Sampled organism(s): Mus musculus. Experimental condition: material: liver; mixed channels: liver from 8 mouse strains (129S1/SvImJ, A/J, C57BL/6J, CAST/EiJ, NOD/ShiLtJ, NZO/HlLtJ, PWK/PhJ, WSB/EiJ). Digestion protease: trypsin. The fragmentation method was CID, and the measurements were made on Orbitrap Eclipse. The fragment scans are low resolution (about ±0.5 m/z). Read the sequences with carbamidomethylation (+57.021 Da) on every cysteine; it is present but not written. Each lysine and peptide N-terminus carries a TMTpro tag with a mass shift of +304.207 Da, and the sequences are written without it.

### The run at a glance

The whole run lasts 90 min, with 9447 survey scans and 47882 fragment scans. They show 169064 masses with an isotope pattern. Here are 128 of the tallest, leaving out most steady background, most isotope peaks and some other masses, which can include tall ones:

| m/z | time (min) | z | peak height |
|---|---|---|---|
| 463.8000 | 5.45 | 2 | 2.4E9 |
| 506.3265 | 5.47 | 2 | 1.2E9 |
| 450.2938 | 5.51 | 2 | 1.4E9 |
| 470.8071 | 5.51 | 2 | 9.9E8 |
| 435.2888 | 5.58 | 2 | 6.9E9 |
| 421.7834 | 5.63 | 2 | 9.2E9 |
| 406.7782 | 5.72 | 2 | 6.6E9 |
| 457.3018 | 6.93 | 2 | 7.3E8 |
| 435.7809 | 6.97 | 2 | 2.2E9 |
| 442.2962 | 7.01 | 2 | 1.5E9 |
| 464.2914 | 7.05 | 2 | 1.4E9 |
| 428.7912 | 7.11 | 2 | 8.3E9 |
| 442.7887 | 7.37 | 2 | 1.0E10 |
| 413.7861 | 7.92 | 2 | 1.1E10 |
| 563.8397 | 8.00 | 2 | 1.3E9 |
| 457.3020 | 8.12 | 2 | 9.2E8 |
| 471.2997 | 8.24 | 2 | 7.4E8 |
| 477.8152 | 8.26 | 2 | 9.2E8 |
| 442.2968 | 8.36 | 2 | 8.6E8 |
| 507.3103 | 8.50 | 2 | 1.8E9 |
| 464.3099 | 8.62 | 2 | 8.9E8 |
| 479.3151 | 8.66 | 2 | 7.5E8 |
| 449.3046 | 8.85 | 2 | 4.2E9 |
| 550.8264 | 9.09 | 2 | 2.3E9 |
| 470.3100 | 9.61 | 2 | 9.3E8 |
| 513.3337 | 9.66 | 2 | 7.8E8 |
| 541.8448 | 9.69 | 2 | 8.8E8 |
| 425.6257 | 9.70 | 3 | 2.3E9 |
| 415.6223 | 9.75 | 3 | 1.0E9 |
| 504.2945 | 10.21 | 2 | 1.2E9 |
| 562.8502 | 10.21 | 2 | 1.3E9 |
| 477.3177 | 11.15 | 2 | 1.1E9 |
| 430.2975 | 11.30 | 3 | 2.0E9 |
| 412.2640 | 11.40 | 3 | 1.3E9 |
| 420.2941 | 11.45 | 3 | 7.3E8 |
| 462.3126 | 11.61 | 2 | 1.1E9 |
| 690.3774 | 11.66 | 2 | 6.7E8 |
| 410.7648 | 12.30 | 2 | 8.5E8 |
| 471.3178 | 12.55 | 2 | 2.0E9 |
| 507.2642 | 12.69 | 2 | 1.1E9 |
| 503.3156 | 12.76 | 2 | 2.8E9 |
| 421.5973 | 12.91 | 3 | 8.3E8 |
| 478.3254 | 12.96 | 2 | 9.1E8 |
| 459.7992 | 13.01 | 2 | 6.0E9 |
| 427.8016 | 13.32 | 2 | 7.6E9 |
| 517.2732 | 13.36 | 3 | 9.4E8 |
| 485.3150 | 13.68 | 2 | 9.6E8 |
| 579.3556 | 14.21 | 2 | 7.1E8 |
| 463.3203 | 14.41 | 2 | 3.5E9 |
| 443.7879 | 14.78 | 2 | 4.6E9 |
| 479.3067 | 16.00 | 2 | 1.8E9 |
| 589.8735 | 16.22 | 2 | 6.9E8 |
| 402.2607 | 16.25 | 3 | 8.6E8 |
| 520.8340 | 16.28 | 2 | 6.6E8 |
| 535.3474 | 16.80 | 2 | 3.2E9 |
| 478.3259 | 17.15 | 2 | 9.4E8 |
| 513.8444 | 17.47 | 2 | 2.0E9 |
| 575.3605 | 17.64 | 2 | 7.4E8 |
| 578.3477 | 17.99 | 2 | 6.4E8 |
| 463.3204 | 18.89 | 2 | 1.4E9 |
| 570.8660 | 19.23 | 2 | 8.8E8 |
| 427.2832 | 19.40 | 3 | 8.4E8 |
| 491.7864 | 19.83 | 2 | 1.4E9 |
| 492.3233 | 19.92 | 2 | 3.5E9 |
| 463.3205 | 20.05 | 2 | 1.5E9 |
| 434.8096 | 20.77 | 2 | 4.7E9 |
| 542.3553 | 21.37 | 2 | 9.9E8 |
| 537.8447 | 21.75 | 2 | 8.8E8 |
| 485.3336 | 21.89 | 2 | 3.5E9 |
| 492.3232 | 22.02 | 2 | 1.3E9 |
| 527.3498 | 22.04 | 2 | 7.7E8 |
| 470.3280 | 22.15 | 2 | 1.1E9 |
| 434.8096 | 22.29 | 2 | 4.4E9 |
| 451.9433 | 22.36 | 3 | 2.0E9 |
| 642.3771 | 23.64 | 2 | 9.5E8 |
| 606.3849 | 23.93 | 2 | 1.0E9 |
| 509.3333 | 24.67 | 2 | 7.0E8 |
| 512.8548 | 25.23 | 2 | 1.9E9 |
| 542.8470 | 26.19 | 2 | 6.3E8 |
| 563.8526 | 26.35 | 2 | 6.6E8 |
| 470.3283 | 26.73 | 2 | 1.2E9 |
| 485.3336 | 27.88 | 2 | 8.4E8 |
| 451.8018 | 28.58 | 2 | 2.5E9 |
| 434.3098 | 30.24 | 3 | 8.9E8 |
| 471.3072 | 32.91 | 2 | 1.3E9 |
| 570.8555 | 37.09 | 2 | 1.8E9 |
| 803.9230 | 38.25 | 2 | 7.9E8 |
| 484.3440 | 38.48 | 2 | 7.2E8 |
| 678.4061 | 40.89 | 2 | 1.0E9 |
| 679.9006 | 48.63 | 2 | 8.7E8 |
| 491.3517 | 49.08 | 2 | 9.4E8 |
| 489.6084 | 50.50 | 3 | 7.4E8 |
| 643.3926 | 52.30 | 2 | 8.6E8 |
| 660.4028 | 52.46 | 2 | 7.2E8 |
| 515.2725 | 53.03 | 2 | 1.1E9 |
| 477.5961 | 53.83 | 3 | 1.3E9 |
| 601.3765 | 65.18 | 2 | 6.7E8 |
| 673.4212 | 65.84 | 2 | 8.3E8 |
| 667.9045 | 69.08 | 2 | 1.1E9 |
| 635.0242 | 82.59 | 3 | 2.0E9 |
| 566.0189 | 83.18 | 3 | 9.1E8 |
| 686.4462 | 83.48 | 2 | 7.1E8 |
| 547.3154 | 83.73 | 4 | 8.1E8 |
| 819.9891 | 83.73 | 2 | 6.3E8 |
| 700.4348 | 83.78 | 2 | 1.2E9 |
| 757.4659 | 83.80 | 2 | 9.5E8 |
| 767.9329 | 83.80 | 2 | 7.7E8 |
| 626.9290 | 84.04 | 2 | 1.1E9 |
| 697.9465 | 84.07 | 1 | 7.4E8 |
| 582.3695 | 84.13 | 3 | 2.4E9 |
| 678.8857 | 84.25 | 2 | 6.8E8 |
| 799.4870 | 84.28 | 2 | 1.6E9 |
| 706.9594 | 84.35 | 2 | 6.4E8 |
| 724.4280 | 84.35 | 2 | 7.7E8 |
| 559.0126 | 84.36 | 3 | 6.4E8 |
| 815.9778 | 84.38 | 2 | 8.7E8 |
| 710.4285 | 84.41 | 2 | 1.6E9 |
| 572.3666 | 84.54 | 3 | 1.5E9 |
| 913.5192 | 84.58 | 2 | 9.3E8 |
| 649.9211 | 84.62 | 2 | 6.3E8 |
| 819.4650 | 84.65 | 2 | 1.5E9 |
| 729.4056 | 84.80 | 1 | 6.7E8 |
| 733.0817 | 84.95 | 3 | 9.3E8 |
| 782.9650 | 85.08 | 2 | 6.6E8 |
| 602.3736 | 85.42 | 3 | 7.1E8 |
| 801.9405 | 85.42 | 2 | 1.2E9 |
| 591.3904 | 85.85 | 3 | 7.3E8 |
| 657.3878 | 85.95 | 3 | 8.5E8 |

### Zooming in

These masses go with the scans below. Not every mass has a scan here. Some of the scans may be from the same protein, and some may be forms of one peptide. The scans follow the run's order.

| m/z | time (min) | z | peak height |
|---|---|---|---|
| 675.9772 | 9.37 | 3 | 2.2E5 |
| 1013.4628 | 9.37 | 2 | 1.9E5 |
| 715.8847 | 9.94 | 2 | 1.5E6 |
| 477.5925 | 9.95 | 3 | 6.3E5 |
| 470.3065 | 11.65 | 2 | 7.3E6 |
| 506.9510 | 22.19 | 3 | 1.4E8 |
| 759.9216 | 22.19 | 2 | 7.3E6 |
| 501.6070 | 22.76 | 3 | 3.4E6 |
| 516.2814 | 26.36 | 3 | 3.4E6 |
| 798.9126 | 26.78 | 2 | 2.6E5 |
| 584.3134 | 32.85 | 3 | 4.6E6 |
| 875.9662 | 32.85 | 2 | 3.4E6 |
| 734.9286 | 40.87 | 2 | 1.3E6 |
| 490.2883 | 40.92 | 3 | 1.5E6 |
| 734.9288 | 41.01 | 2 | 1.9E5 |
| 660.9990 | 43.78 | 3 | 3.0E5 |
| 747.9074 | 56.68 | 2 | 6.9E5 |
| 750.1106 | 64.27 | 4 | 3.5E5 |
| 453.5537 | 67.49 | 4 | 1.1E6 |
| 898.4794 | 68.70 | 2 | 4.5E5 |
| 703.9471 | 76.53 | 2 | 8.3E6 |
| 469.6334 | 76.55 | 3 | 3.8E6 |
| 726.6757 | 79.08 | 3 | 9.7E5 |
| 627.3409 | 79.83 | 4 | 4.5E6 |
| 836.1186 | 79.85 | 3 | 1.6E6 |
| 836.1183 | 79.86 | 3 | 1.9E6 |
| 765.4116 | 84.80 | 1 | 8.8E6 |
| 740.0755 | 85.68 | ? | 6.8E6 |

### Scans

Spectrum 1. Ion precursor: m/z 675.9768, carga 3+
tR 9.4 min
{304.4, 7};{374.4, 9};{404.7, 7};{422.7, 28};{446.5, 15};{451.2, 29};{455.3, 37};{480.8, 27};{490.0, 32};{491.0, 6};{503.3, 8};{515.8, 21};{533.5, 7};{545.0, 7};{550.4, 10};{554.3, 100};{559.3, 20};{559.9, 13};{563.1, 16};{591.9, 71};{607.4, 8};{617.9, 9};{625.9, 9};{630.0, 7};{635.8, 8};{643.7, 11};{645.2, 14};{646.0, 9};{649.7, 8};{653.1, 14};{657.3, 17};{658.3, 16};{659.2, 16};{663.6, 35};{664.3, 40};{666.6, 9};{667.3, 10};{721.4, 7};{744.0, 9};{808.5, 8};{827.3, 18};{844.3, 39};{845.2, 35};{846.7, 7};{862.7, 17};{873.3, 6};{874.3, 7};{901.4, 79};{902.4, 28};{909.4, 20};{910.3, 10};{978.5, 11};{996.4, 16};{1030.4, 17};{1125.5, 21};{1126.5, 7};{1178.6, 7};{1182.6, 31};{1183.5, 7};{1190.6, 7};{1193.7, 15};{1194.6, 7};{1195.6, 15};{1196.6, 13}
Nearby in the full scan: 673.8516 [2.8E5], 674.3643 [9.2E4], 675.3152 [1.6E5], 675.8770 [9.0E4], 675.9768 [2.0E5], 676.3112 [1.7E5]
Matched peaks:
m/z 404.7: b(5)²⁺
m/z 422.7: y(7)²⁺
m/z 451.2: y(8)²⁺
m/z 455.3: b(6)²⁺
m/z 503.3: y(4)
m/z 515.8: y(9)²⁺
m/z 554.3: b(8)-H2O²⁺
m/z 559.3: y(10)²⁺
m/z 563.1: b(8)²⁺
m/z 591.9: b(9)²⁺
m/z 721.4: b(4)
m/z 808.5: b(5)
m/z 827.3: b(13)²⁺ or y(7)-NH3
m/z 844.3: y(7)
m/z 901.4: y(8)
m/z 902.4: y(8) isotope
m/z 909.4: b(6)
m/z 910.3: b(6) isotope
m/z 978.5: b(7)-H2O
m/z 996.4: b(7)
m/z 1030.4: y(9)
m/z 1125.5: b(8)
m/z 1126.5: b(8) isotope
m/z 1182.6: b(9)
m/z 1183.5: b(9) isotope
ID: TEADSTSEGPEDEAQR
Probability correct: 0.99
From: Inverted formin-2 (Inf2, Q0GNC1)

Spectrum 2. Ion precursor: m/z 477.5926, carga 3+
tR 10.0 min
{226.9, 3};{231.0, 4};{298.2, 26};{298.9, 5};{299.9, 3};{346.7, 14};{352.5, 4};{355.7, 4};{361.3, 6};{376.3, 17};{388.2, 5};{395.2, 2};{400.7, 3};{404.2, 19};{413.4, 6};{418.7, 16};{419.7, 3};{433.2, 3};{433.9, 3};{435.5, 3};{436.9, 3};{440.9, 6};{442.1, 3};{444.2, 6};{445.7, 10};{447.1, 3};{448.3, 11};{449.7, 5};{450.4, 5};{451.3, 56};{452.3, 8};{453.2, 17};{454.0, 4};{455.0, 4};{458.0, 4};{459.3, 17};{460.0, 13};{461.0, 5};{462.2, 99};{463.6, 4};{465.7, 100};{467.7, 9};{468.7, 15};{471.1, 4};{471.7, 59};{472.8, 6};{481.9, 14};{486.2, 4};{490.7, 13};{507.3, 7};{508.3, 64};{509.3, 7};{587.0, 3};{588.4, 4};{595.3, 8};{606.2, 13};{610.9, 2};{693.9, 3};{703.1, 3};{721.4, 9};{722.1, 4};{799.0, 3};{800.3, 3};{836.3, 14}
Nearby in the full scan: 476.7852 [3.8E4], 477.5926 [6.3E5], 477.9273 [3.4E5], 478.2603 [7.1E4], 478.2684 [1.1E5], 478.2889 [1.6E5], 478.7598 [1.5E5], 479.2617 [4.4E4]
Matched peaks:
m/z 298.2: y(3)²⁺
m/z 346.7: y(4)-H2O²⁺
m/z 355.7: y(4)²⁺
m/z 376.3: b(1)
m/z 404.2: y(5)-H2O²⁺
m/z 418.7: b(5)²⁺
m/z 451.3: y(1)
m/z 452.3: y(1) isotope
m/z 453.2: b(6)-H2O²⁺
m/z 459.3: b(2)-H2O
m/z 462.2: b(6)²⁺
m/z 468.7: y(6)-H2O²⁺
m/z 471.7: precursor-H2O³⁺
m/z 481.9: b(7)-H2O²⁺
m/z 490.7: b(7)²⁺
m/z 508.3: y(2)
m/z 509.3: y(2) isotope
m/z 595.3: y(3)
m/z 606.2: b(3)
m/z 721.4: b(4)
m/z 836.3: b(5)
ID: ATEDDSGK
Probability correct: 0.99
From: Trans-Golgi network integral membrane protein 2 (Tgoln2, Q62314) (or a close relative)

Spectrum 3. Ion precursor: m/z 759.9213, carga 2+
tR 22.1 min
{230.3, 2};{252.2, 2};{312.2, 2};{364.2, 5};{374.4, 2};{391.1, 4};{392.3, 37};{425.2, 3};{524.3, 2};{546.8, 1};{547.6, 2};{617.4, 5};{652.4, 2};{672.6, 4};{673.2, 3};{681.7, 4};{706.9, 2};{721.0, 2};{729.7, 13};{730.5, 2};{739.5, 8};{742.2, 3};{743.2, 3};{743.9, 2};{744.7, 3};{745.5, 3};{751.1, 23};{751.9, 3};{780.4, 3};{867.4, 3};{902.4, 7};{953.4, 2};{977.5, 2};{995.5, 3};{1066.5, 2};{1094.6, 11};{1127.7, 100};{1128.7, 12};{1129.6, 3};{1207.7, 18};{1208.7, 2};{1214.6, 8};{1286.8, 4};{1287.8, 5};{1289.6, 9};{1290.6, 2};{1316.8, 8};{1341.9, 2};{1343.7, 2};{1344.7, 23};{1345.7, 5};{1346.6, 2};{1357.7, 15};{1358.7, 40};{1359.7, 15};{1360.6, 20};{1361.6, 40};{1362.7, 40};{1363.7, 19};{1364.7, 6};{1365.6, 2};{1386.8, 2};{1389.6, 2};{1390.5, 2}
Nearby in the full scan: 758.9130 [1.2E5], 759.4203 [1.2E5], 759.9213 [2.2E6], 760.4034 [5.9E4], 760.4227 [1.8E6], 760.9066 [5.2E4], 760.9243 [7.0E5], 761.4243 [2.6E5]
Matched peaks:
m/z 312.2: y(2)
m/z 364.2: a(1)
m/z 392.3: b(1)
m/z 425.2: y(3)
m/z 524.3: y(4)
m/z 617.4: b(3)
m/z 739.5: y(6)
m/z 751.1: precursor-H2O²⁺
m/z 780.4: b(4)
m/z 867.4: b(5)
m/z 902.4: y(7)
m/z 977.5: b(6)-H2O
m/z 995.5: b(6)
m/z 1094.6: b(7)
m/z 1127.7: y(9)
m/z 1128.7: y(9) isotope
m/z 1207.7: b(8)
m/z 1208.7: b(8) isotope
m/z 1316.8: a(9)
m/z 1344.7: b(9)
m/z 1345.7: b(9) isotope
ID: SPQYSQVIHR
Probability correct: 0.99
From: Selenium-binding protein 2 (Selenbp2, Q63836) (or a close relative)

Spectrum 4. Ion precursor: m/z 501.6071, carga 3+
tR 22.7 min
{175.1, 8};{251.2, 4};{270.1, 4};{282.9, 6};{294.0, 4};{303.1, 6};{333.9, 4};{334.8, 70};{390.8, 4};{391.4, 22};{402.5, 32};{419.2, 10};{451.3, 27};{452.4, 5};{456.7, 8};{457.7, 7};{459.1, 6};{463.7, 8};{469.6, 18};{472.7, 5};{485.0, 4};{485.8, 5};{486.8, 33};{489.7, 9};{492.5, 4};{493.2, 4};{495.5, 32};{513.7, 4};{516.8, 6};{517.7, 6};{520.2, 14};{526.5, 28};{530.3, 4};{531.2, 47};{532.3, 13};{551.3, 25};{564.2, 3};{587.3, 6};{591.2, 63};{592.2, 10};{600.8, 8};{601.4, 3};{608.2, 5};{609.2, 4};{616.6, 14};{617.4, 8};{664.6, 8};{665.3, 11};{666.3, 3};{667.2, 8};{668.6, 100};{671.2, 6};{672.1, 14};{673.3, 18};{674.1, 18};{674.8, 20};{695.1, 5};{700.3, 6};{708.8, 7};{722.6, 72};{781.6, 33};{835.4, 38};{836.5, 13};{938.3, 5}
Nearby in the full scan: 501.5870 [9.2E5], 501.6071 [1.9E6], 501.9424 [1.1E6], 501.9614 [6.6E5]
Matched peaks:
m/z 175.1: y(1)
m/z 303.1: y(2)
m/z 334.8: y(5)²⁺
m/z 391.4: y(6)²⁺
m/z 402.5: y(3)
m/z 456.7: y(7)²⁺
m/z 486.8: b(6)²⁺
m/z 520.2: b(2)
m/z 531.2: y(4)
m/z 532.3: y(4) isotope
m/z 551.3: b(7)²⁺
m/z 591.2: b(3)
m/z 592.2: b(3) isotope
m/z 600.8: b(8)²⁺
m/z 665.3: b(9)²⁺
m/z 668.6: y(5)
m/z 722.6: b(4)
m/z 781.6: y(6)
m/z 835.4: b(5)
m/z 836.5: b(5) isotope
ID: TNAMIHEVQR
Probability correct: 0.99
From: Cytochrome P450 2C54 (Cyp2c54, Q6XVG2)

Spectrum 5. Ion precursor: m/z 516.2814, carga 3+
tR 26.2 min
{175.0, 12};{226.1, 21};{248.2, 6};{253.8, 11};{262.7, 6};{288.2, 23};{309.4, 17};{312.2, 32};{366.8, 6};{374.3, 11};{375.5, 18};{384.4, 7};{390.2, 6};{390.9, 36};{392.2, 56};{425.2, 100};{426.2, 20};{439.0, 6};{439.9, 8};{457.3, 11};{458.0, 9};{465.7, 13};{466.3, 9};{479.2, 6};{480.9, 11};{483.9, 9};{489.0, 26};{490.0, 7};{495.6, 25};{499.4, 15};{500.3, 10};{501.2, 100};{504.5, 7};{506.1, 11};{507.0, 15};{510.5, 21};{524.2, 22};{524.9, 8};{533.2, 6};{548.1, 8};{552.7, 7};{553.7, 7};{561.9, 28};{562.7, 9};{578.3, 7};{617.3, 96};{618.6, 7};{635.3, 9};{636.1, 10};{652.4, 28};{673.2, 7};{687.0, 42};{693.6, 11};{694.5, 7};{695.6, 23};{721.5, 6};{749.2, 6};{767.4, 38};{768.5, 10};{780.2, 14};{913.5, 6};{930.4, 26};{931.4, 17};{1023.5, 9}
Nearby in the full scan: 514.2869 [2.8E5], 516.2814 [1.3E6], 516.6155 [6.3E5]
Compared with scan 3, this peptide measures about 27.99 Da heavier. The peaks in common include scan 3's b(1), b(3), y(2), y(3) and y(4). Moved by the same mass: scan 3's b(6) to 1023.5, y(6) to 767.4, y(7) to 930.4.
Matched peaks:
m/z 175.0: y(1)
m/z 262.7: y(4)²⁺
m/z 312.2: y(2)
m/z 384.4: y(6)²⁺
m/z 390.9: b(4)²⁺
m/z 392.2: b(1)
m/z 425.2: y(3)
m/z 426.2: y(3) isotope
m/z 465.7: y(7)²⁺
m/z 510.5: precursor-H2O³⁺
m/z 524.2: y(4)
m/z 552.7: b(7)-H2O²⁺
m/z 561.9: b(7)²⁺
m/z 578.3: y(9)²⁺
m/z 617.3: b(3)
m/z 635.3: y(5)-NH3
m/z 652.4: y(5)
m/z 687.0: b(9)²⁺
m/z 767.4: y(6)
m/z 768.5: y(6) isotope
m/z 913.5: y(7)-NH3
m/z 930.4: y(7)
m/z 931.4: y(7) isotope
m/z 1023.5: b(6)
ID: SPQYS[Formyl]QVIHR
Probability correct: 0.90
From: Selenium-binding protein 2 (Selenbp2, Q63836) (or a close relative)

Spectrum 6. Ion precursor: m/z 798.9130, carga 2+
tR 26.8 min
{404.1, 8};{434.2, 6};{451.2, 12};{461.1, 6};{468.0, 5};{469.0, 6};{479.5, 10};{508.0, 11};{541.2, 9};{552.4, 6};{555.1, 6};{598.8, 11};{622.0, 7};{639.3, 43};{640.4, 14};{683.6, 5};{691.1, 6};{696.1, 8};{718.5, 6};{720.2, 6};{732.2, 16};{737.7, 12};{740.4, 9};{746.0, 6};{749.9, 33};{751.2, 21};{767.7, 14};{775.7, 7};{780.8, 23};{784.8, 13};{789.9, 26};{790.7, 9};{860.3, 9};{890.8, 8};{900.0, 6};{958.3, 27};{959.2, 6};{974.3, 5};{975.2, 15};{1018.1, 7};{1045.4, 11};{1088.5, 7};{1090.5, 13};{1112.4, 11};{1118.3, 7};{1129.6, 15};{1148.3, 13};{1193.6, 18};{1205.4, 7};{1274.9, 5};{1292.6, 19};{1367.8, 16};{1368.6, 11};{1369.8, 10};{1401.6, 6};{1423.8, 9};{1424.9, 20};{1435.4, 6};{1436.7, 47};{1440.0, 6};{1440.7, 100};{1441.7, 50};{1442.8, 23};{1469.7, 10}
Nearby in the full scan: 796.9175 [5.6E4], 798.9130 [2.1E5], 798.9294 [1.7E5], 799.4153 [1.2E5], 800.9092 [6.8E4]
Matched peaks:
m/z 434.2: y(1)-NH3
m/z 451.2: y(1)
m/z 461.1: b(2)-H2O
m/z 552.4: y(2)
m/z 639.3: y(3)
m/z 640.4: y(3) isotope
m/z 789.9: precursor-H2O²⁺
m/z 958.3: b(6)
m/z 959.2: b(6) isotope
m/z 1045.4: b(7)
m/z 1205.4: y(8)
ID: SSCFGDSTK
Probability correct: 0.98
From: Selenium-binding protein 2 (Selenbp2, Q63836) (or a close relative)

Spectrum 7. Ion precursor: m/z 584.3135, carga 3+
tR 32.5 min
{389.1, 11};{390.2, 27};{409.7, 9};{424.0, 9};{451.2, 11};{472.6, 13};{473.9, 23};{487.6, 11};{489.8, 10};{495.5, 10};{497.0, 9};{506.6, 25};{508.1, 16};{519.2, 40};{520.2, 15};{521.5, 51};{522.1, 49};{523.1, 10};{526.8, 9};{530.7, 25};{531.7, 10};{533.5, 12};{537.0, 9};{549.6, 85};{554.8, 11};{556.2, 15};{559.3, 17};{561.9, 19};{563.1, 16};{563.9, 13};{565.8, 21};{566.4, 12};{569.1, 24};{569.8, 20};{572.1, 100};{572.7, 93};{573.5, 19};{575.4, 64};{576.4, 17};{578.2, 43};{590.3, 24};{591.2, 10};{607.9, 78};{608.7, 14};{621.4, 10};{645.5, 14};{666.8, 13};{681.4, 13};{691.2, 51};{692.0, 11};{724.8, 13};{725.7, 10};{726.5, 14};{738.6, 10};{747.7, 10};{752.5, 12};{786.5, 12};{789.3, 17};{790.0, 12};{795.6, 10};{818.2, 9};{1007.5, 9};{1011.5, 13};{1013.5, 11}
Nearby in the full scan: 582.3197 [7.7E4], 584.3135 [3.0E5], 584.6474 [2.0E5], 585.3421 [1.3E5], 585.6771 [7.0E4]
Matched peaks:
m/z 390.2: y(3)
m/z 519.2: y(4)
m/z 520.2: y(4) isotope
m/z 530.7: b(7)²⁺
m/z 578.2: precursor-H2O³⁺
m/z 590.3: y(5)
m/z 591.2: y(5) isotope
m/z 607.9: b(9)-H2O²⁺
m/z 681.4: b(10)²⁺
m/z 691.2: y(6)
m/z 692.0: y(6) isotope
m/z 724.8: b(11)²⁺
m/z 789.3: b(4)
ID: DLQQGTLTAESQR
Probability correct: 0.99
From: 2-oxo-4-hydroxy-4-carboxy-5-ureidoimidazoline decarboxylase (Urad, Q283N4)

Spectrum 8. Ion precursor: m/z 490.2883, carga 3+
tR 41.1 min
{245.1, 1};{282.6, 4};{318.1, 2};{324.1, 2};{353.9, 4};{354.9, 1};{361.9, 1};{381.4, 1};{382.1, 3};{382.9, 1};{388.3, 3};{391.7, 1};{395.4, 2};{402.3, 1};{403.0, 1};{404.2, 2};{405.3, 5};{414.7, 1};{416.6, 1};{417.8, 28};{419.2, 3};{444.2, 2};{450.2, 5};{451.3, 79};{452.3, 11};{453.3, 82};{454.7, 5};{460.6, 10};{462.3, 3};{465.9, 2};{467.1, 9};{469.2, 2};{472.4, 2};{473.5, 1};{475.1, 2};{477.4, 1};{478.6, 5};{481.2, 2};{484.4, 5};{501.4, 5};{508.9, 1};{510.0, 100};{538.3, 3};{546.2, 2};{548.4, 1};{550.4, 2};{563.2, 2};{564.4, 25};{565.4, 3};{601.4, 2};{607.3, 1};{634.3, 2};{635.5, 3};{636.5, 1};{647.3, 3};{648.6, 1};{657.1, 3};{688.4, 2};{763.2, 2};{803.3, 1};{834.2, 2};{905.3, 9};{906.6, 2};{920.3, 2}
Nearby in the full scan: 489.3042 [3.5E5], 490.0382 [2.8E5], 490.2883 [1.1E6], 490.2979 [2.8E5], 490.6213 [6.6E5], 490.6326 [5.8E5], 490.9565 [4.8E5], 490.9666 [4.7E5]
Matched peaks:
m/z 353.9: y(4)²⁺
m/z 382.1: b(4)²⁺
m/z 417.8: b(5)²⁺
m/z 451.3: y(1)
m/z 452.3: y(1) isotope
m/z 453.3: b(6)²⁺
m/z 484.4: precursor-H2O³⁺
m/z 510.0: b(7)²⁺
m/z 564.4: y(2)
m/z 565.4: y(2) isotope
m/z 634.3: b(3)
m/z 635.5: y(3)
m/z 636.5: y(3) isotope
m/z 763.2: b(4)
m/z 905.3: b(6)
m/z 906.6: y(6)
ID: EEAEAALK
Probability correct: 0.99
From: Regulator of microtubule dynamics protein 3 (Rmdn3, Q3UJU9)

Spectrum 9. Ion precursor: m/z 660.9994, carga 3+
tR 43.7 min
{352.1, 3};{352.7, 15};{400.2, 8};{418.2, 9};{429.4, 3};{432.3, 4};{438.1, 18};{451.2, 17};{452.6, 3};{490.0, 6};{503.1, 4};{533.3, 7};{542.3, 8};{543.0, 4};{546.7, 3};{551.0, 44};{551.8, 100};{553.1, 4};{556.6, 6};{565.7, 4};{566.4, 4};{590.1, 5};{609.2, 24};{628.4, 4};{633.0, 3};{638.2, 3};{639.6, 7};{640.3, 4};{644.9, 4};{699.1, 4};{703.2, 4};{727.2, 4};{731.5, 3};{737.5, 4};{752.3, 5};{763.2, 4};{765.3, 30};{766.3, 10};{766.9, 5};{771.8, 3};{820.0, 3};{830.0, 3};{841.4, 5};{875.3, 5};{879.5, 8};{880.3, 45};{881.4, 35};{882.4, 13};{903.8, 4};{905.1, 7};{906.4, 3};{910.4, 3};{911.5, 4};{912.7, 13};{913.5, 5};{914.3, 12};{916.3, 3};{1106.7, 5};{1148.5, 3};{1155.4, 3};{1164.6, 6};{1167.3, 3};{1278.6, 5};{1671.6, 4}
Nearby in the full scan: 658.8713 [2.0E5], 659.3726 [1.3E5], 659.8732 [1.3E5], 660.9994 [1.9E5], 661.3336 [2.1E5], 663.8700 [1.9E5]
Matched peaks:
m/z 418.2: b(1)
m/z 438.1: y(5)²⁺
m/z 451.2: y(1)
m/z 542.3: y(7)-H2O²⁺
m/z 551.8: y(7)²⁺
m/z 566.4: y(2)
m/z 609.2: y(8)²⁺
m/z 703.2: y(3)
m/z 765.3: b(4)
m/z 766.3: b(4) isotope
m/z 875.3: y(5)
m/z 880.3: b(5)
m/z 1278.6: b(9)
ID: ITMDDPEGDHDK
Probability correct: 0.99
From: Dehydrogenase/reductase 7 like 1 (Dhrs7l, A0A140LIS8)

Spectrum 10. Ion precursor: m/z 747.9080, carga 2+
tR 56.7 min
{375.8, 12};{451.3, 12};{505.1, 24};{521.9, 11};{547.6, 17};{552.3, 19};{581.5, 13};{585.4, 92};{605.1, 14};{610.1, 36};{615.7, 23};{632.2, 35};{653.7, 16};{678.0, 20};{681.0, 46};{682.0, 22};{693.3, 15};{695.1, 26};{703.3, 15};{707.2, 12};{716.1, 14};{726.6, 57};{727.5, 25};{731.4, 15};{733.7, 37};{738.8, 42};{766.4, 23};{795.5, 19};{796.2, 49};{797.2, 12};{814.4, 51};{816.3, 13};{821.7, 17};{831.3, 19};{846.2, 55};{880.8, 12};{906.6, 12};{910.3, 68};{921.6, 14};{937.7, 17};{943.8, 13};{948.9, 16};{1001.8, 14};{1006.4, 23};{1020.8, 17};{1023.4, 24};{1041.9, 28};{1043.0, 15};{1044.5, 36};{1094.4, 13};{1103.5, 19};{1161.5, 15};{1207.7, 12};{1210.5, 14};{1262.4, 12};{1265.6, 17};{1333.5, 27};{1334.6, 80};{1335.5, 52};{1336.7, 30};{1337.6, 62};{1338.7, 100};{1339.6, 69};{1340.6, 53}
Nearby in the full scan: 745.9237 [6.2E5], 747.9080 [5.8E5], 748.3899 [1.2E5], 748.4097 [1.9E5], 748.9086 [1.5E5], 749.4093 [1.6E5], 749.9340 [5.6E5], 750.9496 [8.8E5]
Matched peaks:
m/z 451.3: a(2)
m/z 552.3: y(10)²⁺
m/z 585.4: y(5)
m/z 738.8: precursor-H2O²⁺
m/z 814.4: y(7)
m/z 910.3: b(6)
m/z 1006.4: b(7)-NH3
m/z 1023.4: b(7)
m/z 1094.4: b(8)
m/z 1103.5: y(10)
ID: SSSDNDIALLR
Probability correct: 0.99
From: Vitamin K-dependent protein C (Proc, P33587)

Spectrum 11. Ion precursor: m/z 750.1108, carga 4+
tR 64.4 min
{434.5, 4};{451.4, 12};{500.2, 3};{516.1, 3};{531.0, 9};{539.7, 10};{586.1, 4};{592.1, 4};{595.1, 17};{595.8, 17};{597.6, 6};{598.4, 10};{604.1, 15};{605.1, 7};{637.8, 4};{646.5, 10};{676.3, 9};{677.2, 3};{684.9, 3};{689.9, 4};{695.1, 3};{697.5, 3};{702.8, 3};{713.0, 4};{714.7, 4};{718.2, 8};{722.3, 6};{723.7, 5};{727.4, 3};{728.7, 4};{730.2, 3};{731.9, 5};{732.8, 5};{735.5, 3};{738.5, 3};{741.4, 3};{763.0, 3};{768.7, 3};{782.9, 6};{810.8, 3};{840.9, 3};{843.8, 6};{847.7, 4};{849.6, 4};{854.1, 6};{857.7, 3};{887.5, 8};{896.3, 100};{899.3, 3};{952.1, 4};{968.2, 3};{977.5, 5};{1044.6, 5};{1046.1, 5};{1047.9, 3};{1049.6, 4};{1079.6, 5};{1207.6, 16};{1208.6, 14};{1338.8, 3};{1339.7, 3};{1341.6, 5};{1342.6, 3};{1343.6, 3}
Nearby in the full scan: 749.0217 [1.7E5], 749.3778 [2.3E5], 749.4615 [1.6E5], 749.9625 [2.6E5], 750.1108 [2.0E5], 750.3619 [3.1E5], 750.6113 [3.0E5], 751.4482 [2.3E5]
Matched peaks:
m/z 451.4: y(1)
m/z 539.7: b(7)²⁺
m/z 646.5: y(8)²⁺
m/z 676.3: b(3)
m/z 677.2: b(3) isotope
m/z 718.2: y(10)²⁺
m/z 782.9: y(11)²⁺
m/z 896.3: y(13)²⁺
m/z 977.5: b(6)
m/z 1207.6: b(8)
m/z 1208.6: b(8) isotope
ID: EIEEGDTEPEEGSPLEEENEK
Probability correct: 0.99
From: Trans-Golgi network integral membrane protein 2 (Tgoln2, Q62314) (or a close relative)

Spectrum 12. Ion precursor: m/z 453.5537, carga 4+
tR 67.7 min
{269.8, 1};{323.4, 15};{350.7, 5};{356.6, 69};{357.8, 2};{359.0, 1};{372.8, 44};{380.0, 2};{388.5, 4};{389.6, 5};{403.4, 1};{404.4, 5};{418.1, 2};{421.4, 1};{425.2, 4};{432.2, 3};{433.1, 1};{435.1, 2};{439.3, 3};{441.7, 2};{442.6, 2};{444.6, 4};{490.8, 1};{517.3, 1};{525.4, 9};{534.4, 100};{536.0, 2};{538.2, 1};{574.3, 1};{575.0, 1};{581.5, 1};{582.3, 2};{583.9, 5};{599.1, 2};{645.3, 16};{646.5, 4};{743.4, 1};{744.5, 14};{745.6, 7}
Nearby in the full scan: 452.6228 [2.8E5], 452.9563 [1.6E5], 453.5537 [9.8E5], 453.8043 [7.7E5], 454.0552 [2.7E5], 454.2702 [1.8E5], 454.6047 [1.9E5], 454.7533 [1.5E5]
Matched peaks:
m/z 323.4: b(3)²⁺
m/z 356.6: y(4)³⁺
m/z 372.8: b(4)²⁺
m/z 404.4: b(1)
m/z 442.6: y(2)²⁺
m/z 525.4: y(4)-H2O²⁺
m/z 534.4: y(4)²⁺
m/z 583.9: y(5)²⁺
m/z 645.3: b(3)
m/z 646.5: b(3) isotope
m/z 744.5: b(4)
m/z 745.6: b(4) isotope
ID: VIQVPSKK
Probability correct: 0.99
From: Selenium-binding protein 2 (Selenbp2, Q63836) (or a close relative)

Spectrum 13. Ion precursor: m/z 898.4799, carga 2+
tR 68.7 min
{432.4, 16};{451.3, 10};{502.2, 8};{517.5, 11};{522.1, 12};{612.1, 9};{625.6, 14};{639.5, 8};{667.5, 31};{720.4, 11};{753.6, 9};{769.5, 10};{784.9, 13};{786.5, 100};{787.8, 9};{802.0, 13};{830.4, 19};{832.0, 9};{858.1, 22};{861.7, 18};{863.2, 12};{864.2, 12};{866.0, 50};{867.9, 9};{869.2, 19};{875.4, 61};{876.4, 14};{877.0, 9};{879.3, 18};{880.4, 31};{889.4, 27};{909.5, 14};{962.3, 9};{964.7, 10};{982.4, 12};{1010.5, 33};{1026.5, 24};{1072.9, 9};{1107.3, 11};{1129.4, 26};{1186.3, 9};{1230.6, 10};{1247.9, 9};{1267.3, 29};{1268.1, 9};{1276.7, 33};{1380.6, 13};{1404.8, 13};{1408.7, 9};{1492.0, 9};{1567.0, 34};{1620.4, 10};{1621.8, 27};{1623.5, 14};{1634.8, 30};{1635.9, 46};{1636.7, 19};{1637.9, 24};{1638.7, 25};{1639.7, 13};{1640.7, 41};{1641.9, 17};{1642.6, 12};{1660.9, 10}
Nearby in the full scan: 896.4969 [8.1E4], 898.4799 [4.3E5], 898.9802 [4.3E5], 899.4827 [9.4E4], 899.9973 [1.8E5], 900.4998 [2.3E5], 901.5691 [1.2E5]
Matched peaks:
m/z 502.2: b(2)-H2O
m/z 667.5: b(3)
m/z 786.5: y(7)
m/z 889.4: precursor-H2O²⁺
m/z 909.5: b(5)
m/z 1010.5: b(6)
m/z 1129.4: y(10)
m/z 1276.7: y(11)
m/z 1380.6: b(10)
m/z 1404.8: y(12)
m/z 1621.8: b(12)
ID: SQFT[Formyl]ITPGSEQIR
Probability correct: 0.80
Not ruled out: SQFTIT[Formyl]PGSEQIR (0.05)
From: Aconitate hydratase, mitochondrial (Aco2, Q99KI0)

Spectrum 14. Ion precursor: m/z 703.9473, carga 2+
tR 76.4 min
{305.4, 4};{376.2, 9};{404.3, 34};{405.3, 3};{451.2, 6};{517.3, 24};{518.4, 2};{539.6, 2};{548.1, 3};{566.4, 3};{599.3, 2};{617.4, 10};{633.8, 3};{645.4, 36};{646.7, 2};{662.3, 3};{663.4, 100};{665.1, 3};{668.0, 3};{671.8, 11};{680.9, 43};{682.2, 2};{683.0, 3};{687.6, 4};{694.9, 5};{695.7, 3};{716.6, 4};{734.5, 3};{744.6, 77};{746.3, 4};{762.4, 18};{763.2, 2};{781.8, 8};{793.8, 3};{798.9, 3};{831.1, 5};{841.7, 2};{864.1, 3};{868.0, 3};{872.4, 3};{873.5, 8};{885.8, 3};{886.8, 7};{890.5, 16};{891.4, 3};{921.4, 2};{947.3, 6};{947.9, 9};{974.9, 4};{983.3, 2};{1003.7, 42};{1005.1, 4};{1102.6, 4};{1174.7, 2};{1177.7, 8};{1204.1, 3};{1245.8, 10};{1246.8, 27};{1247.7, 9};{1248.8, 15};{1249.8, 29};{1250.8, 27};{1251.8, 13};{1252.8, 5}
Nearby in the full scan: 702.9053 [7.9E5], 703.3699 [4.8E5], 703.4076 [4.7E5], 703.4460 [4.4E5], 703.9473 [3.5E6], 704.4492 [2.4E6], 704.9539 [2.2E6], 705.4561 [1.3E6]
Against scan 12, this peptide measures about 404.31 Da lighter. Shared peaks include that scan's b(1), b(3) and b(4).
Matched peaks:
m/z 376.2: a(1)
m/z 404.3: b(1)
m/z 405.3: b(1) isotope
m/z 451.2: y(1)
m/z 517.3: b(2)
m/z 518.4: b(2) isotope
m/z 566.4: y(2)
m/z 617.4: a(3)
m/z 645.4: b(3)
m/z 663.4: y(3)
m/z 744.6: b(4)
m/z 762.4: y(4)
m/z 763.2: y(4) isotope
m/z 872.4: y(5)-H2O
m/z 873.5: y(5)-NH3
m/z 890.5: y(5)
m/z 891.4: y(5) isotope
m/z 1003.7: y(6)
ID: VIQVPS[Formyl]K
Probability correct: 0.90
From: Selenium-binding protein 2 (Selenbp2, Q63836) (or a close relative)

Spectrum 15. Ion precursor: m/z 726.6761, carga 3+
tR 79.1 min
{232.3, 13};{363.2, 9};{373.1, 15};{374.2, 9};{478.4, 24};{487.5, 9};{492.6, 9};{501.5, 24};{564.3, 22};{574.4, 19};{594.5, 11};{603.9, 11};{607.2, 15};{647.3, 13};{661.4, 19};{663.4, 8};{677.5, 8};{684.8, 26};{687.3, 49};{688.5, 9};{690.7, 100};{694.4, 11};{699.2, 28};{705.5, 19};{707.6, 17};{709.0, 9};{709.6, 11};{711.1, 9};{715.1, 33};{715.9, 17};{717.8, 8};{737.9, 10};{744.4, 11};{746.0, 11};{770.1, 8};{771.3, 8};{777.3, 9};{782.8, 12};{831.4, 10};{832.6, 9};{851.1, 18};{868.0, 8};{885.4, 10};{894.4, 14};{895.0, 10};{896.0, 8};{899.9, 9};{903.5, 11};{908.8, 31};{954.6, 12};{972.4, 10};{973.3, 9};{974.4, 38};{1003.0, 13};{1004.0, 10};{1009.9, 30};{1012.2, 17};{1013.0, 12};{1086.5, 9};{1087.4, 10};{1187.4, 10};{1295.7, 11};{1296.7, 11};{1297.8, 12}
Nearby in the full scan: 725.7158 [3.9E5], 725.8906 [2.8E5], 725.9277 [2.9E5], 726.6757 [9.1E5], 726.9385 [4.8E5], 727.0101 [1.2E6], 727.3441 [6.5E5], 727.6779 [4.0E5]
Matched peaks:
m/z 232.3: y(2)
m/z 363.2: y(3)
m/z 478.4: y(4)
m/z 574.4: b(3)
m/z 594.5: y(10)²⁺
m/z 603.9: b(9)²⁺
m/z 607.2: y(5)
m/z 647.3: b(10)²⁺
m/z 687.3: b(4)
m/z 688.5: b(4) isotope
m/z 717.8: y(12)²⁺
m/z 744.4: b(5)
m/z 770.1: y(6)
m/z 885.4: y(7)
m/z 908.8: b(14)²⁺
m/z 972.4: y(8)
m/z 974.4: b(15)²⁺
m/z 1086.5: y(9)
m/z 1187.4: y(10)
ID: VGLIGSCTNSS[Formyl]YEDMGR
Probability correct: 0.85
Not ruled out: VGLIGSCTNS[Formyl]SYEDMGR (0.05)
From: Aconitate hydratase, mitochondrial (Aco2, Q99KI0)

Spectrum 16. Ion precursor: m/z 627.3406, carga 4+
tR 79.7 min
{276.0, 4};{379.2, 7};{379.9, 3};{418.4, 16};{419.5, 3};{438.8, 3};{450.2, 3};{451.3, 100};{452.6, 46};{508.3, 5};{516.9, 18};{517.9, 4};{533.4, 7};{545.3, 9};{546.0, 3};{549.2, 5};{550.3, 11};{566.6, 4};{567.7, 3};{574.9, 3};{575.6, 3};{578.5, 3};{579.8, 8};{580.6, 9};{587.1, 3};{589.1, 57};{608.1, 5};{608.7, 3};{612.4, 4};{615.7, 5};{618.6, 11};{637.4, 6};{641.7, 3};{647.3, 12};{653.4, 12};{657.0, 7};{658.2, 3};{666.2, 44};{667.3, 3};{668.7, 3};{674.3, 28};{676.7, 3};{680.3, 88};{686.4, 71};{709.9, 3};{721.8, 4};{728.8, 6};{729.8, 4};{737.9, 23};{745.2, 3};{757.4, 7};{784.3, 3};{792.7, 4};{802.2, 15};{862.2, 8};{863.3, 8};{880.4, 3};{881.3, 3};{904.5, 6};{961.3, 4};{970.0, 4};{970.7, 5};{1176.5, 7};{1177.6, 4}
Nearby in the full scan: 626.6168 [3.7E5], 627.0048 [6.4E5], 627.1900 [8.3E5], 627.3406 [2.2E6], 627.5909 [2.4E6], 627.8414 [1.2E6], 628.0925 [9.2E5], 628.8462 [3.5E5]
Matched peaks:
m/z 418.4: b(1)
m/z 419.5: b(1) isotope
m/z 451.3: y(1)
m/z 452.6: b(5)²⁺
m/z 516.9: b(6)²⁺
m/z 545.3: b(7)²⁺
m/z 550.3: y(2)
m/z 612.4: b(3)-NH3
m/z 637.4: y(3)
m/z 666.2: y(10)²⁺
m/z 737.9: y(12)²⁺
m/z 757.4: b(4)
m/z 802.2: y(13)²⁺
m/z 904.5: b(5)
m/z 970.0: b(16)-H2O²⁺
m/z 1176.5: b(8)
m/z 1177.6: b(8) isotope
ID: IPNQFQGSPPAPSDESVK
Probability correct: 0.99
From: Heme-binding protein 1 (Hebp1, Q9R257)

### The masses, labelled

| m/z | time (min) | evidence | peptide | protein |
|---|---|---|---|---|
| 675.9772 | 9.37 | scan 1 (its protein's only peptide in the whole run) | TEADSTSEGPEDEAQR | Inf2 (rests on one peptide) |
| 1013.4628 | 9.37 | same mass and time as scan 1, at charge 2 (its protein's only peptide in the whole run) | TEADSTSEGPEDEAQR | Inf2 (rests on one peptide) |
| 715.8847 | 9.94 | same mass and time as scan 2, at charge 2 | ATEDDSGK | Tgoln2 (or a close relative) |
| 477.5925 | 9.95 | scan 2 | ATEDDSGK | Tgoln2 (or a close relative) |
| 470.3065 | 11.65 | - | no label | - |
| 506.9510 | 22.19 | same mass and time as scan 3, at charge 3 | SPQYSQVIHR | Selenbp2 (or a close relative) |
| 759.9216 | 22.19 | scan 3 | SPQYSQVIHR | Selenbp2 (or a close relative) |
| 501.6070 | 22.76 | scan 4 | TNAMIHEVQR | Cyp2c54 |
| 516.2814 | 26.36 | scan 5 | SPQYS[Formyl]QVIHR | Selenbp2 (or a close relative) |
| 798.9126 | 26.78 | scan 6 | SSCFGDSTK | Selenbp2 (or a close relative) |
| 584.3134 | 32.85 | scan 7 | DLQQGTLTAESQR | Urad |
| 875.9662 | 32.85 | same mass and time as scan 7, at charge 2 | DLQQGTLTAESQR | Urad |
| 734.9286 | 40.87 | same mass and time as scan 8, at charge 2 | EEAEAALK | Rmdn3 |
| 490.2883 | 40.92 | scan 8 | EEAEAALK | Rmdn3 |
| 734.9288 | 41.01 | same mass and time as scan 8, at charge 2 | EEAEAALK | Rmdn3 |
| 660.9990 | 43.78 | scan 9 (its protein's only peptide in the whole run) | ITMDDPEGDHDK | Dhrs7l (rests on one peptide) |
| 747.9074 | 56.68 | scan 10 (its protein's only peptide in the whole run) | SSSDNDIALLR | Proc (rests on one peptide) |
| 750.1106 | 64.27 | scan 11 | EIEEGDTEPEEGSPLEEENEK | Tgoln2 (or a close relative) |
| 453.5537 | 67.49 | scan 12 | VIQVPSKK | Selenbp2 (or a close relative) |
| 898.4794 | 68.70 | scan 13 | SQFT[Formyl]ITPGSEQIR (site uncertain) | Aco2 |
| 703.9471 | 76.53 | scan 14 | VIQVPS[Formyl]K | Selenbp2 (or a close relative) |
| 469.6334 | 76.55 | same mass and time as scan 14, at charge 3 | VIQVPS[Formyl]K | Selenbp2 (or a close relative) |
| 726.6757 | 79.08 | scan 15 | VGLIGSCTNSS[Formyl]YEDMGR (site uncertain) | Aco2 |
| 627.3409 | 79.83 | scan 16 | IPNQFQGSPPAPSDESVK | Hebp1 |
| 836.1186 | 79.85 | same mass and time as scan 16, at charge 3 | IPNQFQGSPPAPSDESVK | Hebp1 |
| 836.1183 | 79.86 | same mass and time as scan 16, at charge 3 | IPNQFQGSPPAPSDESVK | Hebp1 |
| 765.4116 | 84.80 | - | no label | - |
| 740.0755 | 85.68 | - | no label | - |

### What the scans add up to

- Scans 2 and 11: 2 peptides of Trans-Golgi network integral membrane protein 2 (Tgoln2, Q62314). These scans cover residues 171-178 and 251-271 of its 363 residues. Each could also come from a close relative.
- Scans 3, 5, 6, 12 and 14: 4 peptides of Selenium-binding protein 2 (Selenbp2, Q63836). These scans cover residues 53-62, 81-89 and 290-297 of its 472 residues. Each could also come from a close relative.
- Scans 13 and 15: 2 peptides of Aconitate hydratase, mitochondrial (Aco2, Q99KI0). These scans cover residues 379-395 and 412-424 of its 780 residues.